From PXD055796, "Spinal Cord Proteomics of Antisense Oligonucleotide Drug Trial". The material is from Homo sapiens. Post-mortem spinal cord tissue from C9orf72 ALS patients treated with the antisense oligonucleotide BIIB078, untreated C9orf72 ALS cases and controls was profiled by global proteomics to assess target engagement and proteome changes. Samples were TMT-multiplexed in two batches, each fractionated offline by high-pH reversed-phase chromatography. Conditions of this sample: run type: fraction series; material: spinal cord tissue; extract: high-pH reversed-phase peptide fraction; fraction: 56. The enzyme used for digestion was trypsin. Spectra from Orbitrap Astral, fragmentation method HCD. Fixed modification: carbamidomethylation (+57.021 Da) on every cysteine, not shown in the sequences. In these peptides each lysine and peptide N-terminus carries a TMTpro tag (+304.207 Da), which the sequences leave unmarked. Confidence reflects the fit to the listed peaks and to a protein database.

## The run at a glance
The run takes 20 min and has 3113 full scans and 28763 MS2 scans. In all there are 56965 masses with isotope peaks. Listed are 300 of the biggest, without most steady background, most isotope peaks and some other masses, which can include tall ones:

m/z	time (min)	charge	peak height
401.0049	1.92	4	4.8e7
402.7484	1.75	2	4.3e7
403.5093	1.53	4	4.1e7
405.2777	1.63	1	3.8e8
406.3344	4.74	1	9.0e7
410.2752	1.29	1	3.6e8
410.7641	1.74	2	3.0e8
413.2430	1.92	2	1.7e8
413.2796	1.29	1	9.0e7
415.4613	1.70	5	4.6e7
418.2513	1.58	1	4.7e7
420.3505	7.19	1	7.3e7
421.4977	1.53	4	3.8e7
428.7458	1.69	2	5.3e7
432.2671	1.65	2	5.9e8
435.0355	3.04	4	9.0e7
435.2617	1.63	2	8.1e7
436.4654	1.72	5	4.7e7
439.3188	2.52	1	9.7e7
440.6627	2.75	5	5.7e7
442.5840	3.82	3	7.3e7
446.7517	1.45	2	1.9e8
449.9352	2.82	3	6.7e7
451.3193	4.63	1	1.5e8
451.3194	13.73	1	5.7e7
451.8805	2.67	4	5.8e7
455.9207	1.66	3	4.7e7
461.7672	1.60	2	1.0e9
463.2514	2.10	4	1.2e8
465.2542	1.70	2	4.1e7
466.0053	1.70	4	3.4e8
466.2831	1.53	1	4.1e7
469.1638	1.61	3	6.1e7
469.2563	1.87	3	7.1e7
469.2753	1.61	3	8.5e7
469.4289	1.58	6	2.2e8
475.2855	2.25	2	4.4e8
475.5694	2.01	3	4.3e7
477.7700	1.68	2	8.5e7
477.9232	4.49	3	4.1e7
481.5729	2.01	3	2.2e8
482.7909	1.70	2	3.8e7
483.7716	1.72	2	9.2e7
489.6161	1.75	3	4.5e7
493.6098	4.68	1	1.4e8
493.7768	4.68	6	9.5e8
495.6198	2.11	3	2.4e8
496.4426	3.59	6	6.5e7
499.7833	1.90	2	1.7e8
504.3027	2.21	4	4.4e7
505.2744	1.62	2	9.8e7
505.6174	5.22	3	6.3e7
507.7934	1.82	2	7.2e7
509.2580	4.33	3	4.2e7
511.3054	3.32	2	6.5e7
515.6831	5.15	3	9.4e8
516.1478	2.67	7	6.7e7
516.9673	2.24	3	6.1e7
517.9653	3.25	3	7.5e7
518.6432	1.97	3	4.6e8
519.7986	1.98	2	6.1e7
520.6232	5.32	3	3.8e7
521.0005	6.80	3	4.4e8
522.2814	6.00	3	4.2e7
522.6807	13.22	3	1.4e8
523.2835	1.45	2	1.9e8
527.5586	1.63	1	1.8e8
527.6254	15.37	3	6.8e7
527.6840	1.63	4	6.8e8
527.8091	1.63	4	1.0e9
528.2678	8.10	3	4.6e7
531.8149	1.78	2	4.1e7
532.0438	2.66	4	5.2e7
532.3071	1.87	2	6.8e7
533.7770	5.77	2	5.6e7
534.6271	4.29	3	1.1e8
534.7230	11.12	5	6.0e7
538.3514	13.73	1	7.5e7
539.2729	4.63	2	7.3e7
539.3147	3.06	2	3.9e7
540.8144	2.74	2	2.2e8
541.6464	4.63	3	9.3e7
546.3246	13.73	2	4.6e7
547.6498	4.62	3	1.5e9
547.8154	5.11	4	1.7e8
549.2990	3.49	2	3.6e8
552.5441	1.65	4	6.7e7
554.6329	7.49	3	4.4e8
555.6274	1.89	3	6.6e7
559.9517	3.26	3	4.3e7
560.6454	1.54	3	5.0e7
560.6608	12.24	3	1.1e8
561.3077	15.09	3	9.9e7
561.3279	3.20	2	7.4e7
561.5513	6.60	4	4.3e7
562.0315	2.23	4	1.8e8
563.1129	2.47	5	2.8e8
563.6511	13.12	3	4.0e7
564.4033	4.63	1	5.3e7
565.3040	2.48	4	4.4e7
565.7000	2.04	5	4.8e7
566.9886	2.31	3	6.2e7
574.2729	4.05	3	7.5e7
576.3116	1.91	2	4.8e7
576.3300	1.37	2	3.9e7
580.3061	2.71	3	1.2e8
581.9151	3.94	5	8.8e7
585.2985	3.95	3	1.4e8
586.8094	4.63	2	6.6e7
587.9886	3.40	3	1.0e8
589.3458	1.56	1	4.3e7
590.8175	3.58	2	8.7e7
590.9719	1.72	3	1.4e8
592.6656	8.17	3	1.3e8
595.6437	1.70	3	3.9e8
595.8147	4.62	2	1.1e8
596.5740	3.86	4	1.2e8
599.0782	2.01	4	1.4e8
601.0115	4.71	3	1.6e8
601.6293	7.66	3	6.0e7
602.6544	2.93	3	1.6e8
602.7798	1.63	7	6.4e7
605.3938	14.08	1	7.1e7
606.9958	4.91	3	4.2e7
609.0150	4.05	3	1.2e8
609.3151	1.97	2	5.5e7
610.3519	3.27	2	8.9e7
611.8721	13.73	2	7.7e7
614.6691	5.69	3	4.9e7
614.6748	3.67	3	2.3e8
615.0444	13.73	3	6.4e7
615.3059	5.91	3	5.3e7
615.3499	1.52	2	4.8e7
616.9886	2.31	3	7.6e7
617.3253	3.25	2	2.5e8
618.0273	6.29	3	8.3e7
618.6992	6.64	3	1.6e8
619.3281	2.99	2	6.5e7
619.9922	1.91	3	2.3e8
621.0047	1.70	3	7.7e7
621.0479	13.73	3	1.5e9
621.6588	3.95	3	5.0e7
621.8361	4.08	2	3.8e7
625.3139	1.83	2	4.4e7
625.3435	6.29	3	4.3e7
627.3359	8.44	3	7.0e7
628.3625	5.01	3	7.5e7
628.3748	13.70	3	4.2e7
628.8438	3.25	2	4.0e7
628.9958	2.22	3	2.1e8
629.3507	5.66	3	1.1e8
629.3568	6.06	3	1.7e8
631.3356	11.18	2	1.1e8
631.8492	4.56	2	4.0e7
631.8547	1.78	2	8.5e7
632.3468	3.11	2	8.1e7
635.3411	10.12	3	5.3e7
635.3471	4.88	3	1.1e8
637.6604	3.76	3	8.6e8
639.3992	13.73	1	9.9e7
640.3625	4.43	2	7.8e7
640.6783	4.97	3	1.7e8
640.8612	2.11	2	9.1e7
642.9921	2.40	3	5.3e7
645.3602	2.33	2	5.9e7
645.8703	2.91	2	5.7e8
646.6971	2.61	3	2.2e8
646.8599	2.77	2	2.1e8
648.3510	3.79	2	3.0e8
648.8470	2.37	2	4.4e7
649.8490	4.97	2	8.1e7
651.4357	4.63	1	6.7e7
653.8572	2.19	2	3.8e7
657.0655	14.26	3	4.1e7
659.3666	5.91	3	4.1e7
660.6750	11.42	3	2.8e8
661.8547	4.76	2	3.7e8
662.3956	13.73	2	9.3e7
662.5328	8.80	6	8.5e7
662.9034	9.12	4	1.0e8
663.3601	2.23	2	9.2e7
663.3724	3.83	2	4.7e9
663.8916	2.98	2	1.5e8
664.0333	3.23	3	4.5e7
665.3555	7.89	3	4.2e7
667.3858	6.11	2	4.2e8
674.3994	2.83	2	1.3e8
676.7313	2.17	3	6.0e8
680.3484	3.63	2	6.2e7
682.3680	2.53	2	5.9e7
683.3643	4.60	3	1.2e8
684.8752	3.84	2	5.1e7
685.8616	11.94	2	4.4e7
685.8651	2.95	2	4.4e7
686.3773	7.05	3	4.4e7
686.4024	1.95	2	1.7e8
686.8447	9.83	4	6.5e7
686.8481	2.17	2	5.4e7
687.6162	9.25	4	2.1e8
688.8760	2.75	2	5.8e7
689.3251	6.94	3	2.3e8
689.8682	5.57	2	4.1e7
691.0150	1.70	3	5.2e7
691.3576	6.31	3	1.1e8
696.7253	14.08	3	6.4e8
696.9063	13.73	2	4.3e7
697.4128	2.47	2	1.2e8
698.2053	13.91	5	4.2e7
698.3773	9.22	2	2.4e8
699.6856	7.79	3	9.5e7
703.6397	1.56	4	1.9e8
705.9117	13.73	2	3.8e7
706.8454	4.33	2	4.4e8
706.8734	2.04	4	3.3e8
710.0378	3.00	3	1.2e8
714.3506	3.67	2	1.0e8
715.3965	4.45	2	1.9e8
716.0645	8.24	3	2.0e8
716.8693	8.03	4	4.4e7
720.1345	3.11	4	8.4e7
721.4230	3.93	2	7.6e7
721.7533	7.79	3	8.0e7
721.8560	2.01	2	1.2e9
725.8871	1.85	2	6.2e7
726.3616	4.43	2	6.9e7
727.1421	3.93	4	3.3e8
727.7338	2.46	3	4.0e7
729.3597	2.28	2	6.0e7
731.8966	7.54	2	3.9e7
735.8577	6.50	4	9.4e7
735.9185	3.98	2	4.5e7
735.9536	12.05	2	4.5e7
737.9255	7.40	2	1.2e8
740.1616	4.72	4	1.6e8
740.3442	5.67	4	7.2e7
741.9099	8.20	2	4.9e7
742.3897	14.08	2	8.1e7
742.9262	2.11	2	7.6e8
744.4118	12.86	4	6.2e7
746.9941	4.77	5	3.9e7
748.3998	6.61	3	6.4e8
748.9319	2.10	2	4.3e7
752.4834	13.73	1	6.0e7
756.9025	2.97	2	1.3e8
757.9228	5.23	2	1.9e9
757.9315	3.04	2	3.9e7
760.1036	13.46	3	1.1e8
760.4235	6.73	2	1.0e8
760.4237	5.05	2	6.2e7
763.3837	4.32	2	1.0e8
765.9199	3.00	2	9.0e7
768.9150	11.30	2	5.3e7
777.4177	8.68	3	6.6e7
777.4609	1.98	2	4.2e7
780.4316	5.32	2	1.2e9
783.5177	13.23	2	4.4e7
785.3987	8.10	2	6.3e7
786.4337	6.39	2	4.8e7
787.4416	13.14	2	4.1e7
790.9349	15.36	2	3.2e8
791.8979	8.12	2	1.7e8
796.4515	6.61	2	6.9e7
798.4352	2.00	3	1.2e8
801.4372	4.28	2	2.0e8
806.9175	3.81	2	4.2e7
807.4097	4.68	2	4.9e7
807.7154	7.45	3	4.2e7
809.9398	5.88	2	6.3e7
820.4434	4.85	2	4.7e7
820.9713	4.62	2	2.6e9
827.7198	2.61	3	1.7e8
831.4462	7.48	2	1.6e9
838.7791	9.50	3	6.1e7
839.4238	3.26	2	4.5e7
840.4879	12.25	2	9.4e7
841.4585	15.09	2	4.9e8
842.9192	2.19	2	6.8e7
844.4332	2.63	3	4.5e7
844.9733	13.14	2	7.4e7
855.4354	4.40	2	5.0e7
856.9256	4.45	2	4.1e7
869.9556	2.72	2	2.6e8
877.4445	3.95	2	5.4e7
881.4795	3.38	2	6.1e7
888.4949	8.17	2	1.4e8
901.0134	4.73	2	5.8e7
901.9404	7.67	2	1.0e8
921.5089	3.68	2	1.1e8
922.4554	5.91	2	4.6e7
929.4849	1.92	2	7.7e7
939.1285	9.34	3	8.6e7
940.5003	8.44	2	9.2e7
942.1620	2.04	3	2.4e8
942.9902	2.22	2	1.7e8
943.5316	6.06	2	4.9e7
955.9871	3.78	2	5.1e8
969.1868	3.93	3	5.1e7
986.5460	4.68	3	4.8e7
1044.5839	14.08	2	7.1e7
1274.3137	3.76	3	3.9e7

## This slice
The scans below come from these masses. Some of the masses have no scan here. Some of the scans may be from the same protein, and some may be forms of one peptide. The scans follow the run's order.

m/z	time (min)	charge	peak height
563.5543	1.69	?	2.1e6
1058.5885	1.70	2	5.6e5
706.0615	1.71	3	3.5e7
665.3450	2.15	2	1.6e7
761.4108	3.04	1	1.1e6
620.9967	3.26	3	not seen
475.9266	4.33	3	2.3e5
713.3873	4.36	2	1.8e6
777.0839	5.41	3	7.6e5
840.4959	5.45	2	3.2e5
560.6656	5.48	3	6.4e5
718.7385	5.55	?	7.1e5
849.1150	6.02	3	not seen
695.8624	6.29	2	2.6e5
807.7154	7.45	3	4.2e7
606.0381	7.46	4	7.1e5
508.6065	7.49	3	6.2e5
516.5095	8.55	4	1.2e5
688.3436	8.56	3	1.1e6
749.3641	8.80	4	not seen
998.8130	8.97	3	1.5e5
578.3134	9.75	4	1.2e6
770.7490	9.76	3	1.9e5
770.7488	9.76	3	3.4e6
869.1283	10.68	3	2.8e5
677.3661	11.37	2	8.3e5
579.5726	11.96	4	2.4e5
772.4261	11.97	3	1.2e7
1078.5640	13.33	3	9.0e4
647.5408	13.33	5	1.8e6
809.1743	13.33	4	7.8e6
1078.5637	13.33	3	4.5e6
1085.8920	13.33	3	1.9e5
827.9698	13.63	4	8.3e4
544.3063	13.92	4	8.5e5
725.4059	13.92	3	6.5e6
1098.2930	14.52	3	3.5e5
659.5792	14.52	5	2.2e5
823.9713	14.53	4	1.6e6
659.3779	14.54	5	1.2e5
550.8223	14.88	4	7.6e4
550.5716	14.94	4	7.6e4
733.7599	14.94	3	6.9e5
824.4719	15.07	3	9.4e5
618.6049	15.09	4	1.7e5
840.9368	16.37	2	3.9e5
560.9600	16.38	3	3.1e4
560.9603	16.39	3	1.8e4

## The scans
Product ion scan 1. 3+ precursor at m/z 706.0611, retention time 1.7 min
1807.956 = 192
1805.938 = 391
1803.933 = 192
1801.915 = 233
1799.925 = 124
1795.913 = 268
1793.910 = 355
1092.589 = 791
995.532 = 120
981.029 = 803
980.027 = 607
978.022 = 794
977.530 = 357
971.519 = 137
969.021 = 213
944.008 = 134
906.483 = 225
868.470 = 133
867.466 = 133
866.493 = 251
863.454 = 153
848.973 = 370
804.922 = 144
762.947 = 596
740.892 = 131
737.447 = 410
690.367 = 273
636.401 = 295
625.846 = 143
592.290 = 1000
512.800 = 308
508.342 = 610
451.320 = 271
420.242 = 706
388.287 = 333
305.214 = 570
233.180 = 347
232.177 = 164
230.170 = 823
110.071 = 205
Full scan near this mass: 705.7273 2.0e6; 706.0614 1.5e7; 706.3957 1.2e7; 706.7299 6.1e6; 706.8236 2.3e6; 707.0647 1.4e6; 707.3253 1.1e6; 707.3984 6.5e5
Rank 1: DGDKPEETQGK
Assignment confidence: 99%
Interpreted peaks:
  451.320 y1
  508.342 y2
  636.401 y3
  737.447 y4
  866.493 y5
  995.532 y6
  1092.589 y7
  762.947 y8²⁺
  848.973 y10²⁺
  420.242 b1
  592.290 b3
  512.800 b4²⁺
  625.846 b6²⁺
  690.367 b7²⁺
  740.892 b8²⁺
  804.922 b9²⁺
  977.530 y6-H2O
  305.214 intact tag

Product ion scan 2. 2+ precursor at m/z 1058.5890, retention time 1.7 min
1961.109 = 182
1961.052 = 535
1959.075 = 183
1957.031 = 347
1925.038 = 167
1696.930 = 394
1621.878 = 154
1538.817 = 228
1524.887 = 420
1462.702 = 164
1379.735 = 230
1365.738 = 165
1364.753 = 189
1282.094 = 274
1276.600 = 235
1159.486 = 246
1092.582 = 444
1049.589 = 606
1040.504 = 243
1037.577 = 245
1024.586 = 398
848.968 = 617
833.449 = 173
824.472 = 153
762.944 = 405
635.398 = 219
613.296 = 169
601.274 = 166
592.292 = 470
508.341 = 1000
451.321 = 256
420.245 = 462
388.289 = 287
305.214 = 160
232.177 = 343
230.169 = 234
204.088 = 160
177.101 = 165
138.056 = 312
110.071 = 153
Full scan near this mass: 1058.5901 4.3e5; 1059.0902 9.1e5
The same neutral mass as scan 1, in a different charge state and at about the same time. The peaks in common include that scan's b1, b3, y1, y2, y7, y8²⁺ and y10²⁺.
Rank 1: DGDKPEETQGK
Assignment confidence: 99%
Interpreted peaks:
  451.321 y1
  508.341 y2
  1092.582 y7
  1524.887 y8
  762.944 y8²⁺
  1696.930 y10
  848.968 y10²⁺
  420.245 b1
  592.292 b3
  1024.586 b4
  1379.735 b7
  833.449 b10²⁺
  1621.878 y9-H2O
  1049.589 precursor-H2O²⁺
  305.214 intact tag

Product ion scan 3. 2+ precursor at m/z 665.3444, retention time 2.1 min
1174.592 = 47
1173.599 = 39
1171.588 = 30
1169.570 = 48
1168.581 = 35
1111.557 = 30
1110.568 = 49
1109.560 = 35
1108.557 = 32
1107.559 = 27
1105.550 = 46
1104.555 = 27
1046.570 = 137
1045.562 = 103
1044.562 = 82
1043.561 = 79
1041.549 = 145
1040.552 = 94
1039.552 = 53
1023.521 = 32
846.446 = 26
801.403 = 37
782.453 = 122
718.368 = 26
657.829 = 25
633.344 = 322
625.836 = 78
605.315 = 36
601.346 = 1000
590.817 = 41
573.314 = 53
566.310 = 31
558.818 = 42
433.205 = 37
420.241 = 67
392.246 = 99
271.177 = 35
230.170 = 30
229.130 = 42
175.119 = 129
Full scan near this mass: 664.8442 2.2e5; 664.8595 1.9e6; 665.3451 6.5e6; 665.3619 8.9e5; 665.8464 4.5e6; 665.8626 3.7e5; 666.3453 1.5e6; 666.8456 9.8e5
Rank 1: DM[Oxidation]SQM[Oxidation]ILR
Assignment confidence: 90%
Interpreted peaks:
  175.119 y1
  420.241 b1
  271.177 y2-NH3
  846.446 y7-CH4SO
  718.368 b4-CH4SO
  392.246 a1
  633.344 precursor-CH4SO²⁺

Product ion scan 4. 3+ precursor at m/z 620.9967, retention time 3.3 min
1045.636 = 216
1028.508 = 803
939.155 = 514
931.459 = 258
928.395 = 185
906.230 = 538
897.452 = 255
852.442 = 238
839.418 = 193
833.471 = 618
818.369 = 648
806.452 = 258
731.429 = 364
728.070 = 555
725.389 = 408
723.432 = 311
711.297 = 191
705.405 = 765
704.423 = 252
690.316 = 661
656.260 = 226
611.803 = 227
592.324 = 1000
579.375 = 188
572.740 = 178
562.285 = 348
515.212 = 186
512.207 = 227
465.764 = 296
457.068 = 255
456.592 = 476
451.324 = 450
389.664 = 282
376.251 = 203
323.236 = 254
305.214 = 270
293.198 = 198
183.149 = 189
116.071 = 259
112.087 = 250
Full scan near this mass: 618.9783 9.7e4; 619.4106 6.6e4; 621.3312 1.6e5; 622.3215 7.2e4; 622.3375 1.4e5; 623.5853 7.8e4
Rank 1: ASEIQPLQGTNENR
Assignment confidence: 99%
Interpreted peaks:
  690.316 y6
  818.369 y7
  931.459 y8
  1028.508 y9
  376.251 b1
  592.324 b3
  705.405 b4
  833.471 b5
  515.212 y4-NH3
  112.087 imm. R-NH3
  305.214 intact tag

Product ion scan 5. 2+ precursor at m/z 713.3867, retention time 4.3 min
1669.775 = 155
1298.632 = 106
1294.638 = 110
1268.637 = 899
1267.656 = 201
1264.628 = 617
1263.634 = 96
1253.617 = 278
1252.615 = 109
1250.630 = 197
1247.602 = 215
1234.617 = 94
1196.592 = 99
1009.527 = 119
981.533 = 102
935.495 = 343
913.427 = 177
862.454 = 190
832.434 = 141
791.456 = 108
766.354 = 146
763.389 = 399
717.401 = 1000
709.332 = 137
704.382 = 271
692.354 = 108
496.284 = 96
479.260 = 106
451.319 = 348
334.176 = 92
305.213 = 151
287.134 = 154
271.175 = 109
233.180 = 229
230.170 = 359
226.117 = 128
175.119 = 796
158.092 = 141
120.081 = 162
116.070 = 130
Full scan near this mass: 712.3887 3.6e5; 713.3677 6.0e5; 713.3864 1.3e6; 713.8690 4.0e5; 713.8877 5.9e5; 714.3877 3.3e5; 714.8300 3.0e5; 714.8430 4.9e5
Rank 1: GESGGAVFLER
Assignment confidence: 99%
Interpreted peaks:
  175.119 y1
  935.495 y9
  692.354 b5
  763.389 b6
  862.454 b7
  1009.527 b8
  158.092 y1-NH3
  287.134 y2-NH3
  717.401 y6-NH3
  981.533 a8
  704.382 precursor-H2O²⁺
  120.081 imm. F
  305.213 intact tag

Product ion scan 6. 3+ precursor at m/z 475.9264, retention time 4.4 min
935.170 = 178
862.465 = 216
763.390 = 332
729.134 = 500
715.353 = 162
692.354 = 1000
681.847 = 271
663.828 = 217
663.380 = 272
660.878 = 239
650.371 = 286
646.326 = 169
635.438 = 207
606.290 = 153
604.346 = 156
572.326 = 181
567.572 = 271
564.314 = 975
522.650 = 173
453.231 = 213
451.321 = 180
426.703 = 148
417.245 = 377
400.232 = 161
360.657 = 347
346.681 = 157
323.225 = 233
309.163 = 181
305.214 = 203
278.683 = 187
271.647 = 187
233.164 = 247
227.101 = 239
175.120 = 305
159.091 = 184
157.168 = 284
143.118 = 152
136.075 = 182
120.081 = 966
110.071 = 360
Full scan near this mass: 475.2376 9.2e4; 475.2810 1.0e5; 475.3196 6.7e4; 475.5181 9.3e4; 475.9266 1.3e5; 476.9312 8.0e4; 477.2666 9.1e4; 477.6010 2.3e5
Same neutral mass as scan 5, in a different charge state and at about the same time. Recurring here: scan 5's b5, b6, b7 and y1.
Rank 1: GESGGAVFLER
Assignment confidence: 98%
Interpreted peaks:
  175.120 y1
  417.245 y3
  564.314 y4
  663.380 y5
  692.354 b5
  763.390 b6
  862.465 b7
  120.081 imm. F
  305.214 intact tag

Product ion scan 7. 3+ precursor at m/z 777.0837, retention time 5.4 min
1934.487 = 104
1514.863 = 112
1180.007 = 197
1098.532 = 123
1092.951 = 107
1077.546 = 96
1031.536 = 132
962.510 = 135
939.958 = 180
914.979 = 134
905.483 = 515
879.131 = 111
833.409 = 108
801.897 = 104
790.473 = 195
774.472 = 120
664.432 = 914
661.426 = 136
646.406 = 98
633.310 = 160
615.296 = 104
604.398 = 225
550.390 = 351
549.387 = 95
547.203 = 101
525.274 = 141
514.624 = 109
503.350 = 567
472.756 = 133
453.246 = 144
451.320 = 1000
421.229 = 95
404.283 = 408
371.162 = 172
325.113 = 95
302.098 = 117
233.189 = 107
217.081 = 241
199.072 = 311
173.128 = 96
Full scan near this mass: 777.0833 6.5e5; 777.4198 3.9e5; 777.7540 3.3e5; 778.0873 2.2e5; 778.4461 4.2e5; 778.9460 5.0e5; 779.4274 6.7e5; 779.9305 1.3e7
Rank 1: VVTGEDGSESEATVNVK
Assignment confidence: 99%
Interpreted peaks:
  451.320 y1
  550.390 y2
  664.432 y3
  404.283 b1
  503.350 b2
  604.398 b3
  661.426 b4
  790.473 b5
  905.483 b6
  962.510 b7
  1031.536 b8-H2O
  199.072 internal SE-H2O
  217.081 internal SE
  302.098 internal GED

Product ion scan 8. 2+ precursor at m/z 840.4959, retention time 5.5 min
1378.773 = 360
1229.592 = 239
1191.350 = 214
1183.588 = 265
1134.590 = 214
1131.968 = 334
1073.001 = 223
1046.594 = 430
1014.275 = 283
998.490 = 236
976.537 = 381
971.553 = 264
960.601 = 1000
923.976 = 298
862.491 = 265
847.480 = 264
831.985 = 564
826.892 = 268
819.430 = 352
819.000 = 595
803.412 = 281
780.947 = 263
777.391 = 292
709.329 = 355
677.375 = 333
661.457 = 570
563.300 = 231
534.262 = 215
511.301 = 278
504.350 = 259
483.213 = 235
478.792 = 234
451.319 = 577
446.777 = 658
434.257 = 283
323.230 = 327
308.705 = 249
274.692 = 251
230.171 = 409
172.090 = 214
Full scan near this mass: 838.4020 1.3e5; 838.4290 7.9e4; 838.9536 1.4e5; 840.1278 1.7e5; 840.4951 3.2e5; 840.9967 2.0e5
Rank 1: EER[Deamidated]GLEPLK
Assignment confidence: 90%
Interpreted peaks:
  451.319 y1
  661.457 y3
  960.601 y6
  434.257 b1
  563.300 b2
  831.985 precursor-NH3²⁺

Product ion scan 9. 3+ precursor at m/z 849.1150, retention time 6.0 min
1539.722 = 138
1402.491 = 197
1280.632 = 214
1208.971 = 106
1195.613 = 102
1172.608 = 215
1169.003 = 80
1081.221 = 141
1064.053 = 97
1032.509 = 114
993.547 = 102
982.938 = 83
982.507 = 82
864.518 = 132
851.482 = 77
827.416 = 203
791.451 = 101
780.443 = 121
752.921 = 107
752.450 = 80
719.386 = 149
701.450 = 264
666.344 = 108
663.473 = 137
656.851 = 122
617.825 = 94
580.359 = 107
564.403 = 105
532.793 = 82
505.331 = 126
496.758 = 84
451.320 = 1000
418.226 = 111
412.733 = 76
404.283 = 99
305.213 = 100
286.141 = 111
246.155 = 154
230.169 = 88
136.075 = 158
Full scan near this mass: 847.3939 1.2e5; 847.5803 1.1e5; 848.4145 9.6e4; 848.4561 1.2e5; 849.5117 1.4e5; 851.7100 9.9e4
Rank 1: VTPVYESNGVTDQAEAEK
Assignment confidence: 99%
Interpreted peaks:
  451.320 y1
  580.359 y2
  780.443 y4
  851.482 y5
  1195.613 y8
  404.283 b1
  505.331 b2
  701.450 b4
  864.518 b5
  993.547 b6
  136.075 imm. Y
  305.213 intact tag

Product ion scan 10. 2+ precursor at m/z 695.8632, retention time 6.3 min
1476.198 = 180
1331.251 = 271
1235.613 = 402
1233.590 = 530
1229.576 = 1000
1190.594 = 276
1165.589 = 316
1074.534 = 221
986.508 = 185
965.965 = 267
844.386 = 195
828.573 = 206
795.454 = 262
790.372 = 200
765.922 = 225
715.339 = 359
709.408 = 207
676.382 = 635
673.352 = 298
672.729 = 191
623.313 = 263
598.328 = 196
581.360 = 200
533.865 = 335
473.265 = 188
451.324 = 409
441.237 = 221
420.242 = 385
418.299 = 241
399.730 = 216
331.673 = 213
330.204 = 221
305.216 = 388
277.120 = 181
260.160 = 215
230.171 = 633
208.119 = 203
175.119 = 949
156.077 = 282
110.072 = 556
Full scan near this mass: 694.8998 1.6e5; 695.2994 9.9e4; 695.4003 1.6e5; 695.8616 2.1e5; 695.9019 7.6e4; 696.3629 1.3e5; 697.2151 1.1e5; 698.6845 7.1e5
Rank 1: LEEFYTER
Assignment confidence: 98%
Interpreted peaks:
  175.119 y1
  715.339 y5
  844.386 y6
  418.299 b1
  676.382 b3
  986.508 b5
  305.216 intact tag

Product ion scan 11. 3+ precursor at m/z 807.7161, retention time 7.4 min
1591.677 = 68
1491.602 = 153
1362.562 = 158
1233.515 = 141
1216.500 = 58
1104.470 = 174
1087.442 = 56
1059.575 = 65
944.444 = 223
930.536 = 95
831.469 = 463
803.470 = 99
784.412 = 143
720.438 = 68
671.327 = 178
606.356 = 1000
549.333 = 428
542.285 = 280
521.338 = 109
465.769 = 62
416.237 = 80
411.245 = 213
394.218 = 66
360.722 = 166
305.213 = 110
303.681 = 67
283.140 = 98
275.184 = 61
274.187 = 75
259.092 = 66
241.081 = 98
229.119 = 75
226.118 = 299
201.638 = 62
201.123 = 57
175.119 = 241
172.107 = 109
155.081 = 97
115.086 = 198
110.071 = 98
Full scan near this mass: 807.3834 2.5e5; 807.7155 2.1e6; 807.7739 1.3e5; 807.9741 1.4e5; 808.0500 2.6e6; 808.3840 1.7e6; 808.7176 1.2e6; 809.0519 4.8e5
Rank 1: PFGPQVEEECCLEMHVR
Assignment confidence: 99%
Interpreted peaks:
  175.119 y1
  274.187 y2
  411.245 y3
  542.285 y4
  671.327 y5
  784.412 y6
  944.444 y7
  1104.470 y8
  1233.515 y9
  1362.562 y10
  1491.602 y11
  549.333 b2
  606.356 b3
  831.469 b5
  930.536 b6
  1059.575 b7
  394.218 y3-NH3
  1087.442 y8-NH3
  521.338 a2
  803.470 a5
  155.081 internal GP
  201.123 internal VE-CO
  226.118 internal PQ
  229.119 internal VE
  241.081 internal EE-H2O
  259.092 internal EE
  283.140 internal GPQ
  110.071 imm. H
  305.213 intact tag

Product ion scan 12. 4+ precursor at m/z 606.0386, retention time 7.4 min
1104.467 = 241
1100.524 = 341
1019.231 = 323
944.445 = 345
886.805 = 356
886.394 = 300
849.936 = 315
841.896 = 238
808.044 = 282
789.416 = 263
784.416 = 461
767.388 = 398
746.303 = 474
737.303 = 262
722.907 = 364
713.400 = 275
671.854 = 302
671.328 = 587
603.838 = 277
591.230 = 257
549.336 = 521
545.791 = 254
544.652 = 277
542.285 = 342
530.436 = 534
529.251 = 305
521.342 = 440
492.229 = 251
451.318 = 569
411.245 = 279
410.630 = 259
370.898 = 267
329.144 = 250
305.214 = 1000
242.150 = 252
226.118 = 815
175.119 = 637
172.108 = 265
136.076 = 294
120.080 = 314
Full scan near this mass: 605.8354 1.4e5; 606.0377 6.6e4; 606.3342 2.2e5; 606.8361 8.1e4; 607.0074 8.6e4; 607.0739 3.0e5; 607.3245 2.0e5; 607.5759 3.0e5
The same neutral mass as scan 11, at another charge and at about the same time. The peaks in common include that scan's b2, y1, y3, y4, y5, y6, y7 and y8.
Rank 1: PFGPQVEEECCLEMHVR
Assignment confidence: 99%
Interpreted peaks:
  175.119 y1
  411.245 y3
  542.285 y4
  671.328 y5
  784.416 y6
  944.445 y7
  1104.467 y8
  746.303 y11²⁺
  549.336 b2
  767.388 y6-NH3
  737.303 y11-H2O²⁺
  521.342 a2
  120.080 imm. F
  305.214 intact tag

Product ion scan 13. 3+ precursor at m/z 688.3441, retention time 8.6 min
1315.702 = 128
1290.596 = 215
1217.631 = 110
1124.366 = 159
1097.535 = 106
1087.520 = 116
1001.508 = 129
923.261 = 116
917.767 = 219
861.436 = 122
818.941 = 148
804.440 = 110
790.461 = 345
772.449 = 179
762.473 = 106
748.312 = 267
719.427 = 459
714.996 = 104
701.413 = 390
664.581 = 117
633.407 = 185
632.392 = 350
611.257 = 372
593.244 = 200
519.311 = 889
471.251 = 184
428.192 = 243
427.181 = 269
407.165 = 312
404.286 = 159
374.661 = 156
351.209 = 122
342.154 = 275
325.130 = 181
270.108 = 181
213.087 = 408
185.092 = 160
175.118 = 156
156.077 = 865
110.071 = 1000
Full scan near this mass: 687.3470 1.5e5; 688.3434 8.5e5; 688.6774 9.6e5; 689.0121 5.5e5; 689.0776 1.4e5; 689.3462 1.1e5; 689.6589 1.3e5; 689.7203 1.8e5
Rank 1: VDISAPDVDVHGPDWH
Assignment confidence: 99%
Interpreted peaks:
  156.077 y1
  342.154 y2
  611.257 y5
  748.312 y6
  374.661 y6²⁺
  404.286 b1
  519.311 b2
  632.392 b3
  719.427 b4
  790.461 b5
  1315.702 b10
  861.436 b14²⁺
  593.244 y5-H2O
  701.413 b4-H2O
  772.449 b5-H2O
  762.473 a5
  185.092 internal PD-CO
  213.087 internal PD
  270.108 internal GPD
  407.165 internal HGPD
  427.181 internal PDVD
  110.071 imm. H

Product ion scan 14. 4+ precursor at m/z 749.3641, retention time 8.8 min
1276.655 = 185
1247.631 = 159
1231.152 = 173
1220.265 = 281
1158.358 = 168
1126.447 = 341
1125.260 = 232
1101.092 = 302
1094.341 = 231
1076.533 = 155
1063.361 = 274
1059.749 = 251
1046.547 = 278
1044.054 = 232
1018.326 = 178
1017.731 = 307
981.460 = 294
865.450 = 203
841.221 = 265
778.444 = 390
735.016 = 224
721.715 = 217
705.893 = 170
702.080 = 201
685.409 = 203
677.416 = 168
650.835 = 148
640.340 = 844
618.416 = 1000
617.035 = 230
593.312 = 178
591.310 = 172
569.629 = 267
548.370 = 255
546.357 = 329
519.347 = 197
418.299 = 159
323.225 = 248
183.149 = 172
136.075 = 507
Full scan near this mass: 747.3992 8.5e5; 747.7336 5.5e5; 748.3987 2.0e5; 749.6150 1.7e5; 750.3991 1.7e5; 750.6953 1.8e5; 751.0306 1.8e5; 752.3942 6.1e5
Rank 1: GAIYSIPIM[Oxidation]EDGGGGSSTPEDPAEAPR
Assignment confidence: 60%
Interpreted peaks:
  640.340 y6
  981.460 y9
  546.357 b3
  778.444 b5-H2O
  136.075 imm. Y

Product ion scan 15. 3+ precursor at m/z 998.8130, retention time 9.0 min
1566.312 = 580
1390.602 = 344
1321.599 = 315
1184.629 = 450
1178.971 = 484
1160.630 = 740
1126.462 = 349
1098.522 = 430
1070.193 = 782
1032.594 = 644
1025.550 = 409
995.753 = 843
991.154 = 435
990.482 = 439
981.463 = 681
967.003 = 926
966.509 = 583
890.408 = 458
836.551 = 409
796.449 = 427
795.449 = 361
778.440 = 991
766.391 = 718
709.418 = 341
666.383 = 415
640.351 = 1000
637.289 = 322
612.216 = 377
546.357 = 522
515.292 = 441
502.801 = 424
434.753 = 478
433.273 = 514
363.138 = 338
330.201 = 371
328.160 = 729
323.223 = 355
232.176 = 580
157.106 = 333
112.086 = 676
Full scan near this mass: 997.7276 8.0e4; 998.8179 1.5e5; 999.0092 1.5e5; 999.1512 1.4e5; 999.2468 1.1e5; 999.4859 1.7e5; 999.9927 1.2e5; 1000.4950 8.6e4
Rank 1: GAIYSIPIM[Oxidation]EDGGGGSSTPEDPAEAPR
Assignment confidence: 60%
Interpreted peaks:
  981.463 y9
  433.273 b2
  546.357 b3
  709.418 b4
  796.449 b5
  778.440 b5-H2O
  112.086 imm. R-NH3

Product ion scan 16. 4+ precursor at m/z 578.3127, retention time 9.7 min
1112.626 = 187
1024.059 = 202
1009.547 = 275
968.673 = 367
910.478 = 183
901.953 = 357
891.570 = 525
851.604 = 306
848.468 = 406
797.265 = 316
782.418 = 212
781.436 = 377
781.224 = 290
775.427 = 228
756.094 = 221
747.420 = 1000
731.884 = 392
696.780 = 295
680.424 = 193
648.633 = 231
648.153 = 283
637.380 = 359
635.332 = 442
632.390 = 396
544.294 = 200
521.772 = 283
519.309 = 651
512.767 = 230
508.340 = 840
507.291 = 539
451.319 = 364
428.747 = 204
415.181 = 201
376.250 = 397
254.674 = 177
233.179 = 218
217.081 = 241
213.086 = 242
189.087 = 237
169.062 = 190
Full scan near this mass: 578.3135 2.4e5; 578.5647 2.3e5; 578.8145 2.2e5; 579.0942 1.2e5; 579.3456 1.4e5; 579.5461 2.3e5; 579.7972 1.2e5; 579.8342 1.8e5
Rank 1: VDIDTPDINIEGSEGK
Assignment confidence: 99%
Interpreted peaks:
  451.319 y1
  508.340 y2
  254.674 y2²⁺
  637.380 y3
  781.436 y5
  910.478 y6
  731.884 y11²⁺
  782.418 y12²⁺
  519.309 b2
  632.390 b3
  747.420 b4
  848.468 b5
  189.087 internal DT-CO
  213.086 internal PD
  217.081 internal DT

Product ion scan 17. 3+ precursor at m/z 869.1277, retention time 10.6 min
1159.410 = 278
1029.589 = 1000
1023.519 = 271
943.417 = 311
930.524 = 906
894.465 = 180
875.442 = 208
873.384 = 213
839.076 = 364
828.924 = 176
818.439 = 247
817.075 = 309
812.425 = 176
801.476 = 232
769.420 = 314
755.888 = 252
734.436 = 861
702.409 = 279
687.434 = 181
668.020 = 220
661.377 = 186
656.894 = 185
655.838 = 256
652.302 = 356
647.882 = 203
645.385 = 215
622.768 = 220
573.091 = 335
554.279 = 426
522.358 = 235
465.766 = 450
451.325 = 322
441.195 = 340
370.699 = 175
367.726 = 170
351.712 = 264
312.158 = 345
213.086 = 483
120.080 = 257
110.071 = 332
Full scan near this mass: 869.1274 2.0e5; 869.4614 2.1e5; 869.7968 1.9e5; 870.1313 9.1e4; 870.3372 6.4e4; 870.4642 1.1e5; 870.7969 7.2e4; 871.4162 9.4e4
Rank 1: GPSVGVEVPDVELECPDAK
Assignment confidence: 99%
Interpreted peaks:
  451.325 y1
  522.358 y2
  734.436 y4
  367.726 y4²⁺
  894.465 y5
  1023.519 y6
  645.385 b4
  702.409 b5
  801.476 b6
  930.524 b7
  1029.589 b8
  312.158 internal VPD
  441.195 internal EVPD
  554.279 internal PDVEL

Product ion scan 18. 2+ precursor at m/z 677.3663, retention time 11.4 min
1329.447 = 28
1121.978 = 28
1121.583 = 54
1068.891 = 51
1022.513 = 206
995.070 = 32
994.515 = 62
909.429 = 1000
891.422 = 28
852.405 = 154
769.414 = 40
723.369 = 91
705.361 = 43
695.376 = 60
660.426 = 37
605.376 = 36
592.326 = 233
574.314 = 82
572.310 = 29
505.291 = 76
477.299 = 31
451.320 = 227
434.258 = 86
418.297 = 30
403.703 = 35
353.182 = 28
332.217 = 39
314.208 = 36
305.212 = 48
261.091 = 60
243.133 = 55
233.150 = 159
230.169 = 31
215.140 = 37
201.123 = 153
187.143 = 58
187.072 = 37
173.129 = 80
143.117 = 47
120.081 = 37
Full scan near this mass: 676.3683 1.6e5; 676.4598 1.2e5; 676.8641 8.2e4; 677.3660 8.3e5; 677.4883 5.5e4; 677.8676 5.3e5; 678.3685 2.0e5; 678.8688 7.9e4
Rank 1: EASMEGIVTI
Assignment confidence: 99%
Interpreted peaks:
  233.150 y2
  332.217 y3
  434.258 b1
  505.291 b2
  592.326 b3
  723.369 b4
  852.405 b5
  909.429 b6
  1022.513 b7
  1121.583 b8
  215.140 y2-H2O
  314.208 y3-H2O
  574.314 b3-H2O
  705.361 b4-H2O
  891.422 b6-H2O
  477.299 a2
  695.376 a4
  994.515 a7
  173.129 internal VT-CO
  187.072 internal EG
  201.123 internal VT
  261.091 internal ME
  305.212 intact tag

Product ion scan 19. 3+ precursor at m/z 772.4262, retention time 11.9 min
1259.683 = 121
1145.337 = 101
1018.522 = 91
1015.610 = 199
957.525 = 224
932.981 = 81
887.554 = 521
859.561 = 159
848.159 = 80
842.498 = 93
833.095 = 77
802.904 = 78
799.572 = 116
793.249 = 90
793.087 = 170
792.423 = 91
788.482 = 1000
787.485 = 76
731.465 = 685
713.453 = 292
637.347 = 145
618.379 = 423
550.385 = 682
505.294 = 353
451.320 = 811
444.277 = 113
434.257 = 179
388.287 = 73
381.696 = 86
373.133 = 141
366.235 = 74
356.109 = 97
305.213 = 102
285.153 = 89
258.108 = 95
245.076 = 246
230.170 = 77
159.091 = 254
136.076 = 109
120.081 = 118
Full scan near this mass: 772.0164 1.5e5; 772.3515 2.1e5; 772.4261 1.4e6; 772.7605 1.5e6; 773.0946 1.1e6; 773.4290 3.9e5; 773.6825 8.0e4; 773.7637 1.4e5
Rank 1: EALLGVQEDVDEYVK
Assignment confidence: 99%
Interpreted peaks:
  451.320 y1
  550.385 y2
  713.453 y3
  842.498 y4
  957.525 y5
  434.257 b1
  505.294 b2
  618.379 b3
  731.465 b4
  788.482 b5
  887.554 b6
  1015.610 b7
  1259.683 b9
  859.561 a6
  245.076 internal ED
  258.108 internal QE
  373.133 internal QED
  136.076 imm. Y
  305.213 intact tag

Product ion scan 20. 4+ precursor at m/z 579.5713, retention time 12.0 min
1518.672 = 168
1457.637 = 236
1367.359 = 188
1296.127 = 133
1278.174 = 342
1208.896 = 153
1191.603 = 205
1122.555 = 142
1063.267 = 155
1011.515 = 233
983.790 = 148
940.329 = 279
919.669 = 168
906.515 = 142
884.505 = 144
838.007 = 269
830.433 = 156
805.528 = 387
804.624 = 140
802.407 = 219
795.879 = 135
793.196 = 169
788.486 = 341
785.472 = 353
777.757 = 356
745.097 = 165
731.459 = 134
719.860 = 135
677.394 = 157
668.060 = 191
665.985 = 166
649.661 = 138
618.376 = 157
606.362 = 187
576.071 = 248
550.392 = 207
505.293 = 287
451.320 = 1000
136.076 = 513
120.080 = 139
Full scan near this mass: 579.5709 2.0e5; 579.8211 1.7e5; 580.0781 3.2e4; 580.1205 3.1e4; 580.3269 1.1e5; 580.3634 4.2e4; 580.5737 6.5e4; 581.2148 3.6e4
The same neutral mass as scan 19, in a different charge state and at about the same time. Shared peaks include scan 19's b2, b3, b4, b5, y1 and y2.
Rank 1: EALLGVQEDVDEYVK
Assignment confidence: 90%
Interpreted peaks:
  451.320 y1
  550.392 y2
  505.293 b2
  618.376 b3
  731.459 b4
  788.486 b5
  136.076 imm. Y

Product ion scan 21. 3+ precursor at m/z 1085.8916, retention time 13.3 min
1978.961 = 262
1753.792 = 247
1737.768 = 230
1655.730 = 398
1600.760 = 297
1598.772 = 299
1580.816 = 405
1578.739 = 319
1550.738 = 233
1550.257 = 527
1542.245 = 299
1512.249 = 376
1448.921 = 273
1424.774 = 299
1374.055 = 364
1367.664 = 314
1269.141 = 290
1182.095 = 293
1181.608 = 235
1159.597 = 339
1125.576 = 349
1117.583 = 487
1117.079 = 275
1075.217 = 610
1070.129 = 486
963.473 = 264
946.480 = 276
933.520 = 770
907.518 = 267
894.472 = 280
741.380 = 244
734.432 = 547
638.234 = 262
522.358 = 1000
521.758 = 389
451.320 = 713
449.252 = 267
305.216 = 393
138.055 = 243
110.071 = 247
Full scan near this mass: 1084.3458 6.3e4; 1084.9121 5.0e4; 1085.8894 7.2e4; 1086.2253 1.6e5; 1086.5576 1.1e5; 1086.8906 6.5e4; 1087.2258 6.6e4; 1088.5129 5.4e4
Rank 1: LEGDLTGPSVGVEVPDVELECPDAK with a sodium ion in place of a proton (+21.982 Da) (unlocalised)
Assignment confidence: 40%
Interpreted peaks:
  451.320 y1
  522.358 y2
  734.432 y4
  894.472 y5
  963.473 y14²⁺
  1269.141 y21²⁺
  933.520 b6
  1580.816 b13
  305.216 intact tag

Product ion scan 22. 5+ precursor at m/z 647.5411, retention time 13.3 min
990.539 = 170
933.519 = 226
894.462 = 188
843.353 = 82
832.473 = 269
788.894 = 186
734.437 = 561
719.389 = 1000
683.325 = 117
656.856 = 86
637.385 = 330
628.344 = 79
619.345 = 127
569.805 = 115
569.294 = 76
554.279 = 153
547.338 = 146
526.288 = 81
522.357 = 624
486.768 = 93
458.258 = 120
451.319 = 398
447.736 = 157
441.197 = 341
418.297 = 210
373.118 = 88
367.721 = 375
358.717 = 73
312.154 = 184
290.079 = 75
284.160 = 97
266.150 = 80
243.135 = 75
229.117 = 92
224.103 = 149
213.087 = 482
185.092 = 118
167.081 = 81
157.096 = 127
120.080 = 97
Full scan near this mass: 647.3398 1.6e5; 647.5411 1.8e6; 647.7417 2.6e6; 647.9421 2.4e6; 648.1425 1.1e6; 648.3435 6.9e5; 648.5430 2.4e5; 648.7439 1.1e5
Against scan 17, the neutral mass is about 628.31 Da heavier. The peaks in common include scan 17's y1, y2, y4, y4²⁺ and y5.
Rank 1: LEGDLTGPSVGVEVPDVELECPDAK
Assignment confidence: 99%
Interpreted peaks:
  451.319 y1
  522.357 y2
  637.385 y3
  734.437 y4
  367.721 y4²⁺
  894.462 y5
  447.736 y5²⁺
  788.894 y11²⁺
  418.297 b1
  547.338 b2
  719.389 b4
  832.473 b5
  933.519 b6
  990.539 b7
  358.717 y4-H2O²⁺
  157.096 internal VG
  167.081 internal PS-H2O
  185.092 internal PS
  213.087 internal PD
  229.117 internal DL
  243.135 internal EL
  266.150 internal PSV-H2O
  284.160 internal PSV
  290.079 internal EC
  312.154 internal VPD
  373.118 internal CPD
  441.197 internal EVPD
  554.279 internal PDVEL
  569.294 internal PSVGVE
  683.325 internal PDVELE

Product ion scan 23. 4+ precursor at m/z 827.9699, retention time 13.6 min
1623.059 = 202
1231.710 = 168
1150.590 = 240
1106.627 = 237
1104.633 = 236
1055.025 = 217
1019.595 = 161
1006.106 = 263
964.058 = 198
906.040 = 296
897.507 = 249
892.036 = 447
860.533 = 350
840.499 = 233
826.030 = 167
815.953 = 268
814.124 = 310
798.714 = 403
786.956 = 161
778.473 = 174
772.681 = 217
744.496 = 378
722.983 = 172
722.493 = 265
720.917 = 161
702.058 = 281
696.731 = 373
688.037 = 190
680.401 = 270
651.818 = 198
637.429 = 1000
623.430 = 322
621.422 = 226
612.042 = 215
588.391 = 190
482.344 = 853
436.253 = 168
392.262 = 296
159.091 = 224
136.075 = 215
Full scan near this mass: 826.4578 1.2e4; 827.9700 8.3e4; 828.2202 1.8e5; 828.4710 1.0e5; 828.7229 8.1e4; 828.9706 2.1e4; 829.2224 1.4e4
Rank 1: LLKPGGVLTYCNLTSWGELM[Oxidation]K
Assignment confidence: 90%
Interpreted peaks:
  897.507 y5
  482.344 b3²⁺
  637.429 b7²⁺
  744.496 b9²⁺
  826.030 b10²⁺
  906.040 b11²⁺
  1019.595 b13²⁺
  1104.633 b15-H2O²⁺
  136.075 imm. Y
  159.091 imm. W

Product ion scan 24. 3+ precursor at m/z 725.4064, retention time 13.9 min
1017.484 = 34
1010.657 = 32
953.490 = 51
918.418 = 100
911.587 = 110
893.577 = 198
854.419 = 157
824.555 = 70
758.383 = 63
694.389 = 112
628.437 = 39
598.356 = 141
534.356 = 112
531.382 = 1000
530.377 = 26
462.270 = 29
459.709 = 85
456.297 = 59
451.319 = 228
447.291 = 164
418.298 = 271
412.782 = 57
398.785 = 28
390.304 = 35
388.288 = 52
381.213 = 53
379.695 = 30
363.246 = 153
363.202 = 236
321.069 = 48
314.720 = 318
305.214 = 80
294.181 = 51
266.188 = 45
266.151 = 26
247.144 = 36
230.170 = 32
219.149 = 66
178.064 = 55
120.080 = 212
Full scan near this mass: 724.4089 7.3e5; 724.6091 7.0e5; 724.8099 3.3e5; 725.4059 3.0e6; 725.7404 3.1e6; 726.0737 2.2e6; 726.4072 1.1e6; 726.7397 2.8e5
Rank 1: ILPPVSVFVCCM[Oxidation]K
Assignment confidence: 99%
Interpreted peaks:
  451.319 y1
  598.356 y2
  758.383 y3
  379.695 y3²⁺
  918.418 y4
  459.709 y4²⁺
  1017.484 y5
  418.298 b1
  531.382 b2
  628.437 b3
  824.555 b5
  911.587 b6
  1010.657 b7
  534.356 y2-CH4SO
  694.389 y3-CH4SO
  854.419 y4-CH4SO
  953.490 y5-CH4SO
  893.577 b6-H2O
  390.304 a1
  219.149 internal VF-CO
  247.144 internal VF
  294.181 internal PPV
  321.069 internal CC
  381.213 internal PPVS
  120.080 imm. F
  305.214 intact tag

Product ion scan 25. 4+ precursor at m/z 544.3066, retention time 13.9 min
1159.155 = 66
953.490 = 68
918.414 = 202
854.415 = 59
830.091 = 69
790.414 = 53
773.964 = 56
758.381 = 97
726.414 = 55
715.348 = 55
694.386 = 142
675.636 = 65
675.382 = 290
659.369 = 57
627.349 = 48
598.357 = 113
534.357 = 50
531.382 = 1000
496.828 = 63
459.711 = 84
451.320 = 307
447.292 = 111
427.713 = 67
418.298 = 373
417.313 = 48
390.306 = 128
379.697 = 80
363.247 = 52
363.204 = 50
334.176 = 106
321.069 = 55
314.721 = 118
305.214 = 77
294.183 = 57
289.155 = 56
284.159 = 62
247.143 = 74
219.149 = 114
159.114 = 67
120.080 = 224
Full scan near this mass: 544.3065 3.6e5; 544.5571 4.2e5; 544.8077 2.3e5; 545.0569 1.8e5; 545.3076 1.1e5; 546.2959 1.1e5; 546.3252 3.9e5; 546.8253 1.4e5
The same neutral mass as scan 24, in a different charge state and at about the same time. Shared peaks include scan 24's b1, b2, y1, y2, y3, y3²⁺, y4 and y4²⁺.
Rank 1: ILPPVSVFVCCM[Oxidation]K
Assignment confidence: 99%
Interpreted peaks:
  451.320 y1
  598.357 y2
  758.381 y3
  379.697 y3²⁺
  918.414 y4
  459.711 y4²⁺
  418.298 b1
  531.382 b2
  534.357 y2-CH4SO
  694.386 y3-CH4SO
  854.415 y4-CH4SO
  427.713 y4-CH4SO²⁺
  953.490 y5-CH4SO
  390.306 a1
  219.149 internal VF-CO
  247.143 internal VF
  284.159 internal PVS
  294.183 internal PPV
  321.069 internal CC
  334.176 internal SVF
  627.349 internal PPVSVF
  120.080 imm. F
  305.214 intact tag

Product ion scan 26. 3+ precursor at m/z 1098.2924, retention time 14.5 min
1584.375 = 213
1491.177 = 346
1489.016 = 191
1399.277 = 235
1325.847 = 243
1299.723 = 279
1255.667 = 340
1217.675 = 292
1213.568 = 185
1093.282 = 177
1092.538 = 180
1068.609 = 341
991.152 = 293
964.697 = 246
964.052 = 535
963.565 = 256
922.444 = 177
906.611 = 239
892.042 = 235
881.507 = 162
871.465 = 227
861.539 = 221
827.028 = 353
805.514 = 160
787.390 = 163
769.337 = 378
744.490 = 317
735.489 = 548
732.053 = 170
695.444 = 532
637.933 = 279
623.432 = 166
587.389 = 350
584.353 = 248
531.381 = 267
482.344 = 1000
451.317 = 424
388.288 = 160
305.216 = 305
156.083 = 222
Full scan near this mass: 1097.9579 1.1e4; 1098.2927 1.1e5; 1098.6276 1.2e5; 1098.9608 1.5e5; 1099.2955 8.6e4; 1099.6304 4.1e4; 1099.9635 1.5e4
Compared with scan 23, the neutral mass is about 16.00 Da lighter. Recurring here: that scan's b3²⁺ and b9²⁺. Moved by the same mass: that scan's y5 to 881.507.
Rank 1: LLKPGGVLTYCNLTSWGELMK
Assignment confidence: 90%
Interpreted peaks:
  451.317 y1
  695.444 y3
  881.507 y5
  1255.667 y8
  531.381 b2
  482.344 b3²⁺
  744.490 b9²⁺
  1299.723 b18²⁺
  735.489 b9-H2O²⁺
  305.216 intact tag

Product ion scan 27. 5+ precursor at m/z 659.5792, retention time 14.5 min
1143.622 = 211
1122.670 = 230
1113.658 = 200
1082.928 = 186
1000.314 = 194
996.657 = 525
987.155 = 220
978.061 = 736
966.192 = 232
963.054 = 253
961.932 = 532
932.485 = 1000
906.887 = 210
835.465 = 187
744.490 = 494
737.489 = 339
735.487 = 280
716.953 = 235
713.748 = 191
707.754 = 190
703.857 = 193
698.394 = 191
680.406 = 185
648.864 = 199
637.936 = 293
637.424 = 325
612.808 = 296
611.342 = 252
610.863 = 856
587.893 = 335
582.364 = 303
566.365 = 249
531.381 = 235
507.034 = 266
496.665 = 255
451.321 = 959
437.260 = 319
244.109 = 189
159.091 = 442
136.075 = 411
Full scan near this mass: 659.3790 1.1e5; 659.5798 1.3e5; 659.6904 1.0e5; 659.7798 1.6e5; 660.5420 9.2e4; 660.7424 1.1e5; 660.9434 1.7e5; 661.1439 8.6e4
Rank 1: LLKPGGVLTYCNLTSWGELMK isolated at M+1
Assignment confidence: 90%
Interpreted peaks:
  451.321 y1
  582.364 y2
  531.381 b2
  587.893 b6²⁺
  637.424 b7²⁺
  744.490 b9²⁺
  963.054 b12²⁺
  1113.658 b15²⁺
  735.487 b9-H2O²⁺
  136.075 imm. Y
  159.091 imm. W

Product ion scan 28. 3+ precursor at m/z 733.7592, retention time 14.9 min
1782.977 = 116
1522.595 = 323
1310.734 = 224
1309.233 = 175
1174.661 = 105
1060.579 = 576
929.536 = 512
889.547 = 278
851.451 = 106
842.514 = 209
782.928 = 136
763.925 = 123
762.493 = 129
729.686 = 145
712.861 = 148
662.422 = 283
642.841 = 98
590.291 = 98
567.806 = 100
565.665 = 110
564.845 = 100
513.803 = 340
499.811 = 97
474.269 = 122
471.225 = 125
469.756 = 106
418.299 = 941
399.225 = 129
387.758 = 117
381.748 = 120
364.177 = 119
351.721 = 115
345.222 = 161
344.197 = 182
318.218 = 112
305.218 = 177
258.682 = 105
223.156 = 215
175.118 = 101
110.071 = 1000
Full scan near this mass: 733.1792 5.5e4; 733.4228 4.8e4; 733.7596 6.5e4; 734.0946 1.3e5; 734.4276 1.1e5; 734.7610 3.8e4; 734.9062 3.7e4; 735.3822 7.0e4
Rank 1: IPFVQHLMSVAVVEAVR
Assignment confidence: 99%
Interpreted peaks:
  175.118 y1
  345.222 y3
  474.269 y4
  842.514 y8
  929.536 y9
  1060.579 y10
  1310.734 y12
  418.299 b1
  662.422 b3
  889.547 b5
  513.803 b6²⁺
  344.197 internal PFV
  399.225 internal AVVE
  110.071 imm. H

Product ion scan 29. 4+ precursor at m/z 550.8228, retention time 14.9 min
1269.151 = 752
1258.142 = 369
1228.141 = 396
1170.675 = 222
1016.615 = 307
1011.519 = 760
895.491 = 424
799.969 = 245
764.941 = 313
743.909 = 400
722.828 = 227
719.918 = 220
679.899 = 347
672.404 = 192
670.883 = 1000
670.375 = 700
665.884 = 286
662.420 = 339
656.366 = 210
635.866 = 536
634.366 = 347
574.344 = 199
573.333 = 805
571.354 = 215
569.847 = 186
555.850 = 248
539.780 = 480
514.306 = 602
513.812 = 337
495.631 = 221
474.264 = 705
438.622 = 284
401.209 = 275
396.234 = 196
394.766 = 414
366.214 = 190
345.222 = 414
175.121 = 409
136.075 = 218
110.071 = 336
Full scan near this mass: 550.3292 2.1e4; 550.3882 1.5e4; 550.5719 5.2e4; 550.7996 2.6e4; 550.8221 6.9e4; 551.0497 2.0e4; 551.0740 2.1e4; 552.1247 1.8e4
Rank 1: IPFVQHLMSVAVVEAVR isolated at M+1
Assignment confidence: 99%
Interpreted peaks:
  175.121 y1
  345.222 y3
  474.264 y4
  573.333 y5
  672.404 y6
  662.420 b3
  513.812 b6²⁺
  635.866 b8²⁺
  670.375 b9-H2O²⁺
  670.883 b9-NH3²⁺
  719.918 b10-H2O²⁺
  110.071 imm. H

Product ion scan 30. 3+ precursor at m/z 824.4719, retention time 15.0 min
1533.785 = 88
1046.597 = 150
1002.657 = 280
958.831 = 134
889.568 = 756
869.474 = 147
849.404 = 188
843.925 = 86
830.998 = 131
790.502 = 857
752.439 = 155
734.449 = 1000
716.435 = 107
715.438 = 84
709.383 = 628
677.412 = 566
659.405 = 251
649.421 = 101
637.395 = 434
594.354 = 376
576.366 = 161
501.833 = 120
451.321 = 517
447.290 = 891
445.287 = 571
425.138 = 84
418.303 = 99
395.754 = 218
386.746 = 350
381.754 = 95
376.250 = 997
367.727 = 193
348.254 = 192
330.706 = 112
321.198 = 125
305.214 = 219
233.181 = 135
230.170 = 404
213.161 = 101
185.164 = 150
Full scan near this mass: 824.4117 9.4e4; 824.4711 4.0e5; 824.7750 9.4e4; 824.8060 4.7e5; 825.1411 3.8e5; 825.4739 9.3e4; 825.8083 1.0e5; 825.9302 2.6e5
Rank 1: GLTTLVLVNSACGFPWK
Assignment confidence: 99%
Interpreted peaks:
  451.321 y1
  637.395 y2
  734.449 y3
  367.727 y3²⁺
  576.366 b3
  677.412 b4
  790.502 b5
  889.568 b6
  1002.657 b7
  716.435 y3-H2O
  1046.597 y16-H2O²⁺
  659.405 b4-H2O
  649.421 a4
  185.164 internal LV-CO
  213.161 internal LV
  305.214 intact tag

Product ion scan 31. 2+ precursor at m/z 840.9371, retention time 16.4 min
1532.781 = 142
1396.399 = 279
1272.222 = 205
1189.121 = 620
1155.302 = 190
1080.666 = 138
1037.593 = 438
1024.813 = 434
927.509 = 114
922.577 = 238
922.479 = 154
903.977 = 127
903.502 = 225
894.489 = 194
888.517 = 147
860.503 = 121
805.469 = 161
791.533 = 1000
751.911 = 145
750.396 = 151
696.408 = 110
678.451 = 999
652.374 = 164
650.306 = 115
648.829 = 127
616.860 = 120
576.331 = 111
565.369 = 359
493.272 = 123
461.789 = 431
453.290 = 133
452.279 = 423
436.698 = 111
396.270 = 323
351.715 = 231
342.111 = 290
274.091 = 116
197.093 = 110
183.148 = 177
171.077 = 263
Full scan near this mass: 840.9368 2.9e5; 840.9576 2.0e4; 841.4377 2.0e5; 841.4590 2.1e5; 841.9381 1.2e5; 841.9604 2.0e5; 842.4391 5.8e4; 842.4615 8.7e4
Rank 1: FLLLMASTSACY
Assignment confidence: 99%
Interpreted peaks:
  342.111 y2
  452.279 b1
  565.369 b2
  678.451 b3
  791.533 b4
  922.577 b5

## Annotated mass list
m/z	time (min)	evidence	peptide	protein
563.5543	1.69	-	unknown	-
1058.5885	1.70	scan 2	DGDKPEETQGK	GANAB
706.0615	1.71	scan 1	DGDKPEETQGK	GANAB
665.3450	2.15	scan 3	DM[Oxidation]SQM[Oxidation]ILR	PADI2
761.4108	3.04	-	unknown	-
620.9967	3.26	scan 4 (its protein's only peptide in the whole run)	ASEIQPLQGTNENR	MFSD6 (rests on one peptide)
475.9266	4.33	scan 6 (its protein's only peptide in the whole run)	GESGGAVFLER	C2 (rests on one peptide)
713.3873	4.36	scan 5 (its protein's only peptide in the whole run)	GESGGAVFLER	C2 (rests on one peptide)
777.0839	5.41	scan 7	VVTGEDGSESEATVNVK	NCAM1
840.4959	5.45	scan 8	EER[Deamidated]GLEPLK	GCLC
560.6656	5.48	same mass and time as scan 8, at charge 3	EER[Deamidated]GLEPLK	GCLC
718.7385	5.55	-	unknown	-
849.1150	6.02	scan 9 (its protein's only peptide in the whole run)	VTPVYESNGVTDQAEAEK	ATP9A (rests on one peptide)
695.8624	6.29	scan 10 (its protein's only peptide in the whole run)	LEEFYTER	DOCK6 (rests on one peptide)
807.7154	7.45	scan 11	PFGPQVEEECCLEMHVR	PADI2
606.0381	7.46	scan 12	PFGPQVEEECCLEMHVR	PADI2
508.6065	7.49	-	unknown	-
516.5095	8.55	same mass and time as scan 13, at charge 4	VDISAPDVDVHGPDWH	AHNAK
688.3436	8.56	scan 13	VDISAPDVDVHGPDWH	AHNAK
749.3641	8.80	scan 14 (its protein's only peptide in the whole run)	GAIYSIPIM[Oxidation]EDGGGGSSTPEDPAEAPR (uncertain)	BCAN, if the peptide is right (rests on one peptide)
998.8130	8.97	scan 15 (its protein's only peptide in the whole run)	GAIYSIPIM[Oxidation]EDGGGGSSTPEDPAEAPR (uncertain)	BCAN, if the peptide is right (rests on one peptide)
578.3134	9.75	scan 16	VDIDTPDINIEGSEGK	AHNAK
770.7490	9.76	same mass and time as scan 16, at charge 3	VDIDTPDINIEGSEGK	AHNAK
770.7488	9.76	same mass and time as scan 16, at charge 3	VDIDTPDINIEGSEGK	AHNAK
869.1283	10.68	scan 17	GPSVGVEVPDVELECPDAK	AHNAK
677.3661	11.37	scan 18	EASMEGIVTI	NCAM1
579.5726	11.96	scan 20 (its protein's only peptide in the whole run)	EALLGVQEDVDEYVK	RCN2 (rests on one peptide)
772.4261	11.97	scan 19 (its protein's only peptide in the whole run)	EALLGVQEDVDEYVK	RCN2 (rests on one peptide)
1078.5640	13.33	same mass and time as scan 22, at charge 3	LEGDLTGPSVGVEVPDVELECPDAK	AHNAK
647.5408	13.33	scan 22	LEGDLTGPSVGVEVPDVELECPDAK	AHNAK
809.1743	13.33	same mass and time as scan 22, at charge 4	LEGDLTGPSVGVEVPDVELECPDAK	AHNAK
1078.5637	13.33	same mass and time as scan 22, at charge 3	LEGDLTGPSVGVEVPDVELECPDAK	AHNAK
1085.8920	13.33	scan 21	LEGDLTGPSVGVEVPDVELECPDAK with a sodium ion in place of a proton (+21.982 Da) (unlocalised) (only a guess)	AHNAK, if the peptide is right
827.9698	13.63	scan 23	LLKPGGVLTYCNLTSWGELM[Oxidation]K	GAMT
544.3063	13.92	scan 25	ILPPVSVFVCCM[Oxidation]K	PADI2
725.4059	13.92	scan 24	ILPPVSVFVCCM[Oxidation]K	PADI2
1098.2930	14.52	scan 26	LLKPGGVLTYCNLTSWGELMK	GAMT
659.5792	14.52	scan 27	LLKPGGVLTYCNLTSWGELMK isolated at M+1	GAMT
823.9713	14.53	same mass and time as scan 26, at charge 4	LLKPGGVLTYCNLTSWGELMK	GAMT
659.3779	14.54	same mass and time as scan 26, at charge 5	LLKPGGVLTYCNLTSWGELMK	GAMT
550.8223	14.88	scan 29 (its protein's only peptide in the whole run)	IPFVQHLMSVAVVEAVR isolated at M+1	HLCS (rests on one peptide)
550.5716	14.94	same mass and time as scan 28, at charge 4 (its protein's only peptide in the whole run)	IPFVQHLMSVAVVEAVR	HLCS (rests on one peptide)
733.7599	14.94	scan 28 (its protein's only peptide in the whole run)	IPFVQHLMSVAVVEAVR	HLCS (rests on one peptide)
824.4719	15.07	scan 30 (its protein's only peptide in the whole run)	GLTTLVLVNSACGFPWK	FAM120B (rests on one peptide)
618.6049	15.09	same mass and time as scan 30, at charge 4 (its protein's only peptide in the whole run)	GLTTLVLVNSACGFPWK	FAM120B (rests on one peptide)
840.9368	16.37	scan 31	FLLLMASTSACY	PADI2
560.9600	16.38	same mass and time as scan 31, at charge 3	FLLLMASTSACY	PADI2
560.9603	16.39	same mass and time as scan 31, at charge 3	FLLLMASTSACY	PADI2

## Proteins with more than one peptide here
- Scans 3, 11, 12, 24, 25 and 31: 4 peptides of Protein-arginine deiminase type-2 (PADI2, Q9Y2J8). These scans cover residues 180-187, 303-315, 487-498 and 603-619 of its 665 residues.
- Scans 7 and 18: 2 peptides of Neural cell adhesion molecule 1 (NCAM1, P13591). These scans cover residues 97-113 and 564-573 of its 858 residues.
- Scans 13, 16, 17 and 22: 4 peptides of Neuroblast differentiation-associated protein AHNAK (AHNAK, Q09666). These scans cover residues 1364-1379, 1880-1904 and 3712-3727 of its 5890 residues. Scan 21 may belong here too.